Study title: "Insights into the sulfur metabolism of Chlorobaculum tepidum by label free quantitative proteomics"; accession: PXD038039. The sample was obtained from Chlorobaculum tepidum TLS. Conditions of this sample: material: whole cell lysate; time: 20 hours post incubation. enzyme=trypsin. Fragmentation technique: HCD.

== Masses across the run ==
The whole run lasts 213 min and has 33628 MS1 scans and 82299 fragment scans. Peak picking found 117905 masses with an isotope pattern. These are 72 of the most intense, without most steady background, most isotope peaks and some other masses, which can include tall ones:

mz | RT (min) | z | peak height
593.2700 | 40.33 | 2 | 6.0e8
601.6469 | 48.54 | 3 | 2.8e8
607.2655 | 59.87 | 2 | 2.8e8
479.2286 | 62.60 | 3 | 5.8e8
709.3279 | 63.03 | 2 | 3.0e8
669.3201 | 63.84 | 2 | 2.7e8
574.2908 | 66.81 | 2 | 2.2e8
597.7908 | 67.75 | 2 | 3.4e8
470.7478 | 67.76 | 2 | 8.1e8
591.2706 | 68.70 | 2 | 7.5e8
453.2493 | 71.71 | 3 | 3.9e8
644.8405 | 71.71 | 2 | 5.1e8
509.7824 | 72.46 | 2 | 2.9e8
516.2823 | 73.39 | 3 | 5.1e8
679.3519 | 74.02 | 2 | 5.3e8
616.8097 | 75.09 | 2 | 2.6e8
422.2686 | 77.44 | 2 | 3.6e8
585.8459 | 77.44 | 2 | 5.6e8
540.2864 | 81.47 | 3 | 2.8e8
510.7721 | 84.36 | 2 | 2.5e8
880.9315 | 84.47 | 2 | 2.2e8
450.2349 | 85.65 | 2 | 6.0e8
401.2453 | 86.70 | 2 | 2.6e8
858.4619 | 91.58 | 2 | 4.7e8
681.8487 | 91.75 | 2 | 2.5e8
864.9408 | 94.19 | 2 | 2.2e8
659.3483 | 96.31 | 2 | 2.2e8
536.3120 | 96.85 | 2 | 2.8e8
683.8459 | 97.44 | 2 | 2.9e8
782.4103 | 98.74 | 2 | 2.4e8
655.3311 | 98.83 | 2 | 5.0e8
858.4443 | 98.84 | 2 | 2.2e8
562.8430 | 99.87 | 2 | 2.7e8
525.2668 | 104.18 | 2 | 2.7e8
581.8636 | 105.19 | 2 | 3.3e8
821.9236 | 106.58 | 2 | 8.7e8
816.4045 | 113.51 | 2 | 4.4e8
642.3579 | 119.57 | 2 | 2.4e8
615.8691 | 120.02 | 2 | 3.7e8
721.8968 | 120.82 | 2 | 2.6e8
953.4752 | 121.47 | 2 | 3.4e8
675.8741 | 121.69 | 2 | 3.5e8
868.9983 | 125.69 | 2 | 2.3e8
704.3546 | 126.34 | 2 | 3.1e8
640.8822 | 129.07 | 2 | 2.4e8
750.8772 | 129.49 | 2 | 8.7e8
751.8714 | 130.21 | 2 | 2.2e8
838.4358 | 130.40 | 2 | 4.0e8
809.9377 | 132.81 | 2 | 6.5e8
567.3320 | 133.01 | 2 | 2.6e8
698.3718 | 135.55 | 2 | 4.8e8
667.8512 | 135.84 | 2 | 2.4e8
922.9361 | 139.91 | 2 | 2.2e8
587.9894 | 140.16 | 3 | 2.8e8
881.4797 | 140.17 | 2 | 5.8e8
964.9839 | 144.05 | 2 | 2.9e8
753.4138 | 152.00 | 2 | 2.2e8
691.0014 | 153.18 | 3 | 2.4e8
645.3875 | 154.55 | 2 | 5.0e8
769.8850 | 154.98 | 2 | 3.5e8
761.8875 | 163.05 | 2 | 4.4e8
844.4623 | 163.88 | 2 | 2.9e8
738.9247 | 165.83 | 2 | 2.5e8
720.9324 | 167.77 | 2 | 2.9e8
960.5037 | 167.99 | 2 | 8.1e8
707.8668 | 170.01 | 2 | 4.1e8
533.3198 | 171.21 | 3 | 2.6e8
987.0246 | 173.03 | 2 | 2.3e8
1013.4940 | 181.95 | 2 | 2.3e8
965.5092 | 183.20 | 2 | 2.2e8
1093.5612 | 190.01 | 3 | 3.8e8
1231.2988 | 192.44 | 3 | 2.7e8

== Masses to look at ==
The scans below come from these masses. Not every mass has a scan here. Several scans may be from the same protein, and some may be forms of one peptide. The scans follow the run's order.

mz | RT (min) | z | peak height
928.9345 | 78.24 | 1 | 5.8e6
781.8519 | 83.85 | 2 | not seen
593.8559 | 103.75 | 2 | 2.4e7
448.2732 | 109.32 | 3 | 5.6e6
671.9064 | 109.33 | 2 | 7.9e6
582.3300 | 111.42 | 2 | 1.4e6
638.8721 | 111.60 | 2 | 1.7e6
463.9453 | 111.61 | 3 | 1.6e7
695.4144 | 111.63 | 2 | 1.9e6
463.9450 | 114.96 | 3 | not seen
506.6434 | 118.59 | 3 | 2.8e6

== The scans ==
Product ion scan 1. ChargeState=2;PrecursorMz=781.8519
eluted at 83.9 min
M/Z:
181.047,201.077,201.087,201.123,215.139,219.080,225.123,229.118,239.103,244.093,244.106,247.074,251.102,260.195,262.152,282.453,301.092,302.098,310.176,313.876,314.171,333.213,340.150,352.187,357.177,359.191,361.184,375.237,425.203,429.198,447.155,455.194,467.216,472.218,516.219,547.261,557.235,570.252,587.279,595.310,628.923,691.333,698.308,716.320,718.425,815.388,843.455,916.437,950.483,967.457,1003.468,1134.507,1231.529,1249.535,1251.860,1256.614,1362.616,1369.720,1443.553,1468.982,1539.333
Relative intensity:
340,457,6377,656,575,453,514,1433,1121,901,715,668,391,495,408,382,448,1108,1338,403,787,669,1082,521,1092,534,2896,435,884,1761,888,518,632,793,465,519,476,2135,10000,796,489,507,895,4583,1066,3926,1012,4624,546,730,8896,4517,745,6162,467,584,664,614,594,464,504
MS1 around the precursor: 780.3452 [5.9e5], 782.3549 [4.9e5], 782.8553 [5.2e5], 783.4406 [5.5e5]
Peaks accounted for:
361.18 → y3
587.28 → y5
716.32 → y6
815.39 → y7
916.44 → y8
1003.47 → y9
1134.51 → y10
1249.54 → y11
1362.62 → y12
201.09 → b2
314.17 → b3
429.20 → b4
472.22 → y4-18
570.25 → y5-17
698.31 → y6-18
1231.53 → y11-18
201.12 → int(TV)
219.08 → int(MS)
229.12 → int(ID)
247.07 → int(DM)
Peptide call: AEIDMSTVEPEGER (confidence 0.99)
Source protein: Chaperone protein HtpG (htpG, Q8KE61)

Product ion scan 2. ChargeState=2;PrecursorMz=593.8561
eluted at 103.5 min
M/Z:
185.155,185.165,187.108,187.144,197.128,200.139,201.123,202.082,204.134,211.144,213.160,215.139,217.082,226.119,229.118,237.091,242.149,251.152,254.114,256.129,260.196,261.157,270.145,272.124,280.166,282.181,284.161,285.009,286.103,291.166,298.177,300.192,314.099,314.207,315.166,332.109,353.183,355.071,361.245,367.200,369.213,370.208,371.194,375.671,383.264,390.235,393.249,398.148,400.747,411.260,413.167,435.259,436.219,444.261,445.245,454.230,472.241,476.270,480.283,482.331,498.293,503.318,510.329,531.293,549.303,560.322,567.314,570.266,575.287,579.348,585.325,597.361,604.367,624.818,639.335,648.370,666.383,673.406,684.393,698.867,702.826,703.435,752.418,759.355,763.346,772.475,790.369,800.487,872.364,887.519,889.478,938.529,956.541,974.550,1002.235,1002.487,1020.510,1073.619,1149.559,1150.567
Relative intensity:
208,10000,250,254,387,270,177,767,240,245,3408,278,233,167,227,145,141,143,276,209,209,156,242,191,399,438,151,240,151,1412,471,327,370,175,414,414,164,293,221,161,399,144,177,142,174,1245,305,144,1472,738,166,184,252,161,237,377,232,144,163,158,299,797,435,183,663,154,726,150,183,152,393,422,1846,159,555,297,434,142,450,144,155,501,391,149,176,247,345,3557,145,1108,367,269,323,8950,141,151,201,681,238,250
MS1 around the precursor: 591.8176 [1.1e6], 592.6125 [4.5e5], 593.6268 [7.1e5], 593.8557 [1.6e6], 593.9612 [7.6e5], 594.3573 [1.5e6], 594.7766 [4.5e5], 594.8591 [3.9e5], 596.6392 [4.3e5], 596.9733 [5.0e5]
Peaks accounted for:
204.13 → y2
291.17 → y3
390.24 → y4
503.32 → y5
604.37 → y6
703.44 → y7
800.49 → y8
400.75 → y8^2+
887.52 → y9
444.26 → y9^2+
974.55 → y10
1073.62 → y11
213.16 → b2
300.19 → b3
684.39 → b7
187.11 → y2-17
435.26 → y9-18^2+
956.54 → y10-18
282.18 → b3-18
369.21 → b4-18
666.38 → b7-18
185.17 → a2
187.14 → int(TL-28)
197.13 → int(PV)
201.12 → int(VT)
215.14 → int(TL)
254.11 → int(SSP-18)
272.12 → int(SSP)
280.17 → int(PVT-18)
284.16 → int(SPV)
298.18 → int(PVT)
314.21 → int(VTL)
371.19 → int(VSSP)
411.26 → int(PVTL)
510.33 → int(PVTLV)
597.36 → int(PVTLVS)
Peptide call: LVSSPVTLVSGK (confidence 0.99)
Source protein: Chaperone protein HtpG (htpG, Q8KE61)
Apparently also in the isolation window: AKDDTVEMHIYDTIK/3 at m/z 593.63, with b2 200.14, y2 260.20, b3 315.17, y3 361.25, y4 476.27, y5 639.34, y6 752.42, b7 759.36, y7 889.48, y9 1149.56

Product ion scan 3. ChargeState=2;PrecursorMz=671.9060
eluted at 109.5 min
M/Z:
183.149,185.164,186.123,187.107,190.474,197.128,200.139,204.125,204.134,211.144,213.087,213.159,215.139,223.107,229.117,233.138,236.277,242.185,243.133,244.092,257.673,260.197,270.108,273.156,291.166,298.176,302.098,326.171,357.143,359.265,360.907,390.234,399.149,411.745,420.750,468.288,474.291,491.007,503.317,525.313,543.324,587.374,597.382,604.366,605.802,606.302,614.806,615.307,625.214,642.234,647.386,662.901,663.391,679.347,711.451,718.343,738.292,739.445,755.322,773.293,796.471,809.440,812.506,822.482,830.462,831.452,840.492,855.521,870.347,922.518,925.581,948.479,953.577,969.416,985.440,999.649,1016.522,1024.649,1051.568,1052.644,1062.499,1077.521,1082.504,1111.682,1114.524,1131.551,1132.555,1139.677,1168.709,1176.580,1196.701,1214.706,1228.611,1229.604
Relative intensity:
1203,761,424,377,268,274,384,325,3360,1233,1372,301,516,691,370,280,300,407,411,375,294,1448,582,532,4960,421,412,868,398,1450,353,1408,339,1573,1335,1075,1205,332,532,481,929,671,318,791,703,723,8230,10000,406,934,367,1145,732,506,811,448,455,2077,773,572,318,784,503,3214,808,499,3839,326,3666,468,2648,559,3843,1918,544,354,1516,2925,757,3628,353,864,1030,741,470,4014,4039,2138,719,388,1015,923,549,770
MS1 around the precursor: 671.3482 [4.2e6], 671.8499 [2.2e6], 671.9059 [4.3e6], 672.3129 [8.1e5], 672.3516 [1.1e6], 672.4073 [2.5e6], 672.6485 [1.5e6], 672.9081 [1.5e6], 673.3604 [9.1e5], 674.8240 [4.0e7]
Relative to scan 2, the neutral mass is about 156.10 Da heavier. Recurring here: that scan's y2, y3, y4, y5 and y6. Shifted by that mass: that scan's b7 to 840.49 (b8 here).
Peaks accounted for:
204.13 → y2
291.17 → y3
390.23 → y4
503.32 → y5
604.37 → y6
543.32 → b5
739.45 → b7
840.49 → b8
420.75 → b8^2+
953.58 → b9
1052.64 → b10
1139.68 → b11
1196.70 → b12
186.12 → y2-18
187.11 → y2-17
273.16 → y3-18
525.31 → b5-18
822.48 → b8-18
411.75 → b8-18^2+
468.29 → b9-18^2+
711.45 → a7
925.58 → a9
1024.65 → a10
1111.68 → a11
1168.71 → a12
662.90 → parent-18^2+
663.39 → parent-17^2+
298.18 → int(PVT)
Peptide call: RLVSSPVTLVSGK (confidence 0.99)
Source protein: Chaperone protein HtpG (htpG, Q8KE61)

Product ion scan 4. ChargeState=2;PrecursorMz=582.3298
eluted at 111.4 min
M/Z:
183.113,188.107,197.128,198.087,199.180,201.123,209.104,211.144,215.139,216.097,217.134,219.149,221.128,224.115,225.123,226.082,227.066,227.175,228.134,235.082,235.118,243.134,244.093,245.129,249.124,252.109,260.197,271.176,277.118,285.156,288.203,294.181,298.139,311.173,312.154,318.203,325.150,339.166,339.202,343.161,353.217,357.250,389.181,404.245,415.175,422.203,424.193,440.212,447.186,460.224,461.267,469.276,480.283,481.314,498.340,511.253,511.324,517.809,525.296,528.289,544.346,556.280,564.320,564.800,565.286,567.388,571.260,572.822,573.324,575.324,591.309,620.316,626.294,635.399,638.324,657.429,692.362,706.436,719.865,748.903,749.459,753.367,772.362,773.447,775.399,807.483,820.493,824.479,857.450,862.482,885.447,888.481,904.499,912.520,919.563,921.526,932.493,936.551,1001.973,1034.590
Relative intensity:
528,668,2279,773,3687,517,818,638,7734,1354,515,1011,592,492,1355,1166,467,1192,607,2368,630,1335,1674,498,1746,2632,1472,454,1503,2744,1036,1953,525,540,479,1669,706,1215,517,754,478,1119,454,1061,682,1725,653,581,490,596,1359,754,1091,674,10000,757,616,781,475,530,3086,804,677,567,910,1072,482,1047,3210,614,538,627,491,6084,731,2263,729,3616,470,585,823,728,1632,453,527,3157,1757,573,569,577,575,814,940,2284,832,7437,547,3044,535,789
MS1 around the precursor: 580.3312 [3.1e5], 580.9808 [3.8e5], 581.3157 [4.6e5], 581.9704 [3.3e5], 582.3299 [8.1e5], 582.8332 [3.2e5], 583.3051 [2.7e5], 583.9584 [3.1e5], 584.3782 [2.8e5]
Peaks accounted for:
288.20 → y2
498.34 → y4
635.40 → y5
318.20 → y5^2+
706.44 → y6
807.48 → y7
404.25 → y7^2+
921.53 → y8
461.27 → y8^2+
517.81 → y9^2+
243.13 → b2
271.18 → y2-17
481.31 → y4-17
904.50 → y8-17
225.12 → b2-18
339.17 → b3-18
440.21 → b4-18
511.25 → b5-18
325.15 → b6-17^2+
215.14 → a2
573.32 → parent-18^2+
198.09 → int(NT-18)
199.18 → int(II-28)
209.10 → int(AH)
211.14 → int(PI)
216.10 → int(NT)
227.18 → int(II)
228.13 → int(IN)
235.12 → int(HP)
424.19 → int(NTAH)
Peptide call: EINTAHPIIR (confidence 0.99)
Source protein: Chaperone protein HtpG (htpG, Q8KE61)

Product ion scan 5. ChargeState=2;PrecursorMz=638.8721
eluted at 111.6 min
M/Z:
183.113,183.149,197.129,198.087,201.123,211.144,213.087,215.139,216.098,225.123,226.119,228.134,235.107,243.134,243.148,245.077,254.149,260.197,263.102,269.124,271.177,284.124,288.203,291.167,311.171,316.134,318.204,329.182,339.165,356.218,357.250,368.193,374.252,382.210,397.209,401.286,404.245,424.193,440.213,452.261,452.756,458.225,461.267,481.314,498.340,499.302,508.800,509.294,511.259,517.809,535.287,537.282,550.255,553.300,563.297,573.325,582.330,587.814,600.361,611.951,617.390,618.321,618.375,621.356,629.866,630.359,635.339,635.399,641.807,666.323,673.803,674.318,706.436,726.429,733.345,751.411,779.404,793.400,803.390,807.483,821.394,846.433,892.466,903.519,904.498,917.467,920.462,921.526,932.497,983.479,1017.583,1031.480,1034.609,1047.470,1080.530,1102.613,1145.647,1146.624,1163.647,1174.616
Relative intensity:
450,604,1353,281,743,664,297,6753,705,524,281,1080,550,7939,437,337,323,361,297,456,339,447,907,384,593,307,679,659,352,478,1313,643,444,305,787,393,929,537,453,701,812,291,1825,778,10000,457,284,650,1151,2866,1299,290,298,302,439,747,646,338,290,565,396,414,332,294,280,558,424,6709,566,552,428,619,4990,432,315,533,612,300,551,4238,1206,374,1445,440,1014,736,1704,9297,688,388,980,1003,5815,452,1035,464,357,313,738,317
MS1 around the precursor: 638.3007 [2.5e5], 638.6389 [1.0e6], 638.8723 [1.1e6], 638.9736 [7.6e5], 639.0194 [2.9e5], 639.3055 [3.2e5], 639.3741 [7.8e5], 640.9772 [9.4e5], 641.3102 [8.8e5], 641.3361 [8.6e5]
Against scan 4, the neutral mass is about 113.08 Da heavier. Shared peaks include scan 4's y5, y5^2+, y6, y7, y7^2+, y8, y8^2+ and y9^2+. Shifted by that mass: scan 4's b2 to 356.22 (b3 here).
Peaks accounted for:
288.20 → y2
401.29 → y3
498.34 → y4
635.40 → y5
318.20 → y5^2+
706.44 → y6
807.48 → y7
404.25 → y7^2+
921.53 → y8
461.27 → y8^2+
1034.61 → y9
517.81 → y9^2+
1163.65 → y10
582.33 → y10^2+
243.13 → b2
356.22 → b3
779.40 → b7
271.18 → y2-17
481.31 → y4-17
618.38 → y5-17
903.52 → y8-18
904.50 → y8-17
452.26 → y8-18^2+
452.76 → y8-17^2+
1017.58 → y9-17
508.80 → y9-18^2+
509.29 → y9-17^2+
1145.65 → y10-18
1146.62 → y10-17
573.33 → y10-18^2+
225.12 → b2-18
553.30 → b5-18
215.14 → a2
751.41 → a7
629.87 → parent-18^2+
630.36 → parent-17^2+
183.15 → int(PI-28)
198.09 → int(NT-18)
211.14 → int(PI)
216.10 → int(NT)
228.13 → int(IN)
311.17 → int(INT-18)
329.18 → int(INT)
424.19 → int(NTAH)
458.23 → int(EINT)
Peptide call: LEINTAHPIIR (confidence 0.99)
Source protein: Chaperone protein HtpG (htpG, Q8KE61)

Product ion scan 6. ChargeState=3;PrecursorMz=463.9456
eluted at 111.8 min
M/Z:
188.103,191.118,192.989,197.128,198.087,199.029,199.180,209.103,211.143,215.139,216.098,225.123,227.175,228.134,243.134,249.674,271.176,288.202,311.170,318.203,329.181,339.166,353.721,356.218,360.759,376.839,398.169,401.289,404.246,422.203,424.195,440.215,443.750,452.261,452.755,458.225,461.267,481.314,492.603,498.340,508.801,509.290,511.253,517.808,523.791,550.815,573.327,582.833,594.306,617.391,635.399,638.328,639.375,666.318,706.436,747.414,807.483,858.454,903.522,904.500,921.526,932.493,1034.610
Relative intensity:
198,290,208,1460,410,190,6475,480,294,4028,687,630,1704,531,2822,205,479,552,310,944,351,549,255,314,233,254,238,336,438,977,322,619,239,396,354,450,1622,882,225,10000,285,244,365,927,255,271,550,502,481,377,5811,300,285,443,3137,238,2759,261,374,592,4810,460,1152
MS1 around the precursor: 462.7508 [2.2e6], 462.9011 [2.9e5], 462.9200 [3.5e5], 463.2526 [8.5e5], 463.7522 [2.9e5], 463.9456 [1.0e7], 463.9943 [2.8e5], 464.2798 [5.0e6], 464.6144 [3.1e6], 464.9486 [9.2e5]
Compared with scan 5, the neutral mass is about 113.09 Da heavier. The two peak together, so the shorter may have broken off the longer in the ion source. Recurring here: scan 5's y5^2+, y6, y7, y7^2+, y8, y8^2+, y9 and y9^2+. Shifted by that mass: that scan's b2 to 356.22 (b3 here).
Peaks accounted for:
288.20 → y2
401.29 → y3
498.34 → y4
249.67 → y4^2+
635.40 → y5
318.20 → y5^2+
706.44 → y6
353.72 → y6^2+
807.48 → y7
404.25 → y7^2+
921.53 → y8
461.27 → y8^2+
1034.61 → y9
517.81 → y9^2+
227.18 → b2
356.22 → b3
271.18 → y2-17
481.31 → y4-17
903.52 → y8-18
904.50 → y8-17
452.26 → y8-18^2+
452.76 → y8-17^2+
508.80 → y9-18^2+
573.33 → y10-18^2+
199.18 → a2
188.10 → int(NT-28)
198.09 → int(NT-18)
209.10 → int(AH)
211.14 → int(PI)
215.14 → int(LE-28)
216.10 → int(NT)
225.12 → int(LE-18)
228.13 → int(IN)
243.13 → int(LE)
311.17 → int(INT-18)
329.18 → int(INT)
424.20 → int(NTAH)
458.23 → int(EINT)
Peptide call: ILEINTAHPIIR (confidence 0.99)
Source protein: Chaperone protein HtpG (htpG, Q8KE61)

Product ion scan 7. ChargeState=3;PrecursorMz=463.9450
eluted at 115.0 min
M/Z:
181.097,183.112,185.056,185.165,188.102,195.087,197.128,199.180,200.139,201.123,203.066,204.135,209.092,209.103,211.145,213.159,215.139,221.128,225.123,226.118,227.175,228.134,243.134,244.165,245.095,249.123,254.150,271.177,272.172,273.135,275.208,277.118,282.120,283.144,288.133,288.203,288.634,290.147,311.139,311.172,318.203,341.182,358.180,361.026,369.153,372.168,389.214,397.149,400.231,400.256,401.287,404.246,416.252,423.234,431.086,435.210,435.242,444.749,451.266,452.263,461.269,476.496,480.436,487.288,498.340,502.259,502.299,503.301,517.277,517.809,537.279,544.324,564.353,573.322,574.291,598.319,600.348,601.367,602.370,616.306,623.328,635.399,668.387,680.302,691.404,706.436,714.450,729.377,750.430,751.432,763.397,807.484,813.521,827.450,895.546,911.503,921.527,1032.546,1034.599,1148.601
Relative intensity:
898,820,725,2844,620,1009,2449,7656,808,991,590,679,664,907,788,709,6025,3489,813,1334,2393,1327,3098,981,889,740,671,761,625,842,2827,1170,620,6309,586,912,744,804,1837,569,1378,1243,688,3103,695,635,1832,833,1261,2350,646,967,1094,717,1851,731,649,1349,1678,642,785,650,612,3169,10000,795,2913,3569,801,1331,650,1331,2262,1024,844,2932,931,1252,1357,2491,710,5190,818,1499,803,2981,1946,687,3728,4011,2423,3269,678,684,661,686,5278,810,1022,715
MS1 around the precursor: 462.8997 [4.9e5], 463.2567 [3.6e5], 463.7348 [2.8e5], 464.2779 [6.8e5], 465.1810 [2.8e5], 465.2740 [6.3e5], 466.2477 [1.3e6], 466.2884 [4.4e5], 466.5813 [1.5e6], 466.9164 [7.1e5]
Same precursor as scan 6, but 3 min later. The peaks in common include scan 6's y5, y5^2+, y6, y7, y7^2+, y8, y8^2+ and y9^2+.
Peaks accounted for:
288.20 → y2
401.29 → y3
498.34 → y4
635.40 → y5
318.20 → y5^2+
706.44 → y6
807.48 → y7
404.25 → y7^2+
921.53 → y8
461.27 → y8^2+
517.81 → y9^2+
227.18 → b2
271.18 → y2-17
452.26 → y8-18^2+
573.32 → y10-18^2+
199.18 → a2
Peptide call: ILEINTAHPIIR (confidence 0.99)
Source protein: Chaperone protein HtpG (htpG, Q8KE61)
Apparently also in the isolation window: NWKPM(ox)IVIVDR/3 at m/z 462.92, with y2 290.15, y3 389.21, y4 502.30, y5 601.37, y6 714.45

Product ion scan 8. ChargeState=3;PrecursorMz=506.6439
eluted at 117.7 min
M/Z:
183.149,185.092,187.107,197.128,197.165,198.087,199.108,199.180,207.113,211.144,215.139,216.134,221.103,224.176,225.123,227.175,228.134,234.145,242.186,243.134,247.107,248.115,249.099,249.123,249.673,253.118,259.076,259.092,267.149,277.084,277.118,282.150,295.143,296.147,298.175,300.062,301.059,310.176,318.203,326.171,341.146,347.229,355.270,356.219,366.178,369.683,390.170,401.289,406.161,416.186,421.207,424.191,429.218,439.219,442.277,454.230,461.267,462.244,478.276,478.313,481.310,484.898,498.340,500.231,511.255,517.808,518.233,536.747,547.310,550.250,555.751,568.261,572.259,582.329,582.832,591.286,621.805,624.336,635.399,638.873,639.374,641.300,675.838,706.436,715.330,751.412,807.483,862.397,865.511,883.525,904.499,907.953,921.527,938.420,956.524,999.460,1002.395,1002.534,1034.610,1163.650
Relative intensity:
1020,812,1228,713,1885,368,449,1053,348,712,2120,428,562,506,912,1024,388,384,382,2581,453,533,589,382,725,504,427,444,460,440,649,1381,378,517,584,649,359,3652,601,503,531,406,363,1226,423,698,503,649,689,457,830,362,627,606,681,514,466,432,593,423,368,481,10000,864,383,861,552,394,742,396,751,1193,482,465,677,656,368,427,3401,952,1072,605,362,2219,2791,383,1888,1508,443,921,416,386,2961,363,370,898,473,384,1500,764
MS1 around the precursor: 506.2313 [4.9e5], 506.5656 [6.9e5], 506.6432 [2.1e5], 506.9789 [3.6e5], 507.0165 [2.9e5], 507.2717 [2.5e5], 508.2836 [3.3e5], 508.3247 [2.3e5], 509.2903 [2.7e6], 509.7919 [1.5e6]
Against scan 6, this peptide measures about 128.09 Da heavier. The peaks in common include scan 6's y5, y5^2+, y6, y7, y8, y8^2+, y9 and y9^2+. Shifted by that mass: scan 6's b2 to 355.27 (b3 here).
Peaks accounted for:
401.29 → y3
498.34 → y4
249.67 → y4^2+
635.40 → y5
318.20 → y5^2+
706.44 → y6
807.48 → y7
921.53 → y8
461.27 → y8^2+
1034.61 → y9
517.81 → y9^2+
1163.65 → y10
582.33 → y10^2+
638.87 → y11^2+
242.19 → b2
355.27 → b3
883.53 → b8
481.31 → y4-17
904.50 → y8-17
224.18 → b2-18
234.15 → b4-17^2+
865.51 → b8-18
356.22 → int(ILE)
424.19 → int(NTAH)
639.37 → y11^2+ 13C
Peptide call: KILEINTAHPIIR (confidence 0.99)
Source protein: Chaperone protein HtpG (htpG, Q8KE61)
Apparently also in the isolation window: M(ox)ELQHFFEEYK/3 at m/z 506.23, with b2 277.08, y2 310.18, b3 390.17, y3 439.22, y4 568.26, y5 715.33, y6 862.40, y7 999.46

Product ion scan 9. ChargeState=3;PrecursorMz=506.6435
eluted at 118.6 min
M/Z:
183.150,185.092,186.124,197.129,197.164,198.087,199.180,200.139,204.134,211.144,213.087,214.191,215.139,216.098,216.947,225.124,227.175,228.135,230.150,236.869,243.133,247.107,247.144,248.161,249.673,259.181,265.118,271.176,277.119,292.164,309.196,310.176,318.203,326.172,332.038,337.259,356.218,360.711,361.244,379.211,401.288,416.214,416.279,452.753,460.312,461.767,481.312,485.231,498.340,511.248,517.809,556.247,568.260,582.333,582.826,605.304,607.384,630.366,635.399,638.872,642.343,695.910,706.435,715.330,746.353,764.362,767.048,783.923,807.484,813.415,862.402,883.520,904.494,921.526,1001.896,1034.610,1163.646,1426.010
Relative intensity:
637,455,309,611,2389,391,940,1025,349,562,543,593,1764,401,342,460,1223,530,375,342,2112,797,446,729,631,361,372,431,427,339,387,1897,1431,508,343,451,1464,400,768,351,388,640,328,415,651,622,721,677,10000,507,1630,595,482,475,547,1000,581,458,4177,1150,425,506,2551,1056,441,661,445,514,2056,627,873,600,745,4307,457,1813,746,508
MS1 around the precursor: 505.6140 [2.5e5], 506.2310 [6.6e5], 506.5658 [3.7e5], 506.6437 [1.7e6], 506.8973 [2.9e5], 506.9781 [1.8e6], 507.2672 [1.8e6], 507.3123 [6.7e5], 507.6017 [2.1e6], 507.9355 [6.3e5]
The same precursor as scan 8. The peaks in common include that scan's y6, y7, y8, y9, y9^2+, y10, y10^2+ and y11^2+.
Peaks accounted for:
401.29 → y3
498.34 → y4
249.67 → y4^2+
635.40 → y5
318.20 → y5^2+
706.44 → y6
807.48 → y7
921.53 → y8
1034.61 → y9
517.81 → y9^2+
1163.65 → y10
582.33 → y10^2+
638.87 → y11^2+
883.52 → b8
271.18 → y2-17
481.31 → y4-17
904.49 → y8-17
452.75 → y8-17^2+
337.26 → b3-18
214.19 → a2
183.15 → int(PI-28)
198.09 → int(NT-18)
199.18 → int(IL-28)
200.14 → int(IN-28)
211.14 → int(PI)
215.14 → int(LE-28)
216.10 → int(NT)
225.12 → int(LE-18)
227.18 → int(IL)
228.14 → int(IN)
243.13 → int(LE)
356.22 → int(ILE)
Peptide call: KILEINTAHPIIR (confidence 0.99)
Source protein: Chaperone protein HtpG (htpG, Q8KE61)

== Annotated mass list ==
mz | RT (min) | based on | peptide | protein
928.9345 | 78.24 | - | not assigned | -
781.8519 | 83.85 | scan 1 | AEIDMSTVEPEGER | htpG
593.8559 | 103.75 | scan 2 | LVSSPVTLVSGK | htpG
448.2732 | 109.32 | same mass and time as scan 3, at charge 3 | RLVSSPVTLVSGK | htpG
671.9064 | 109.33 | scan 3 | RLVSSPVTLVSGK | htpG
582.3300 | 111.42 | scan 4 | EINTAHPIIR | htpG
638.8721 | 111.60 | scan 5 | LEINTAHPIIR | htpG
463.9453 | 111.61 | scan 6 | ILEINTAHPIIR | htpG
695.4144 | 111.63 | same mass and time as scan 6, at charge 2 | ILEINTAHPIIR | htpG
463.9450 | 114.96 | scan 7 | ILEINTAHPIIR | htpG
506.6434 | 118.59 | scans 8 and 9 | KILEINTAHPIIR | htpG

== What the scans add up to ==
- Scans 1, 2, 3, 4, 5, 6, 7, 8 and 9: 7 peptides of Chaperone protein HtpG (htpG, Q8KE61). These scans cover residues 484-497, 526-538 and 563-575 of its 629 residues.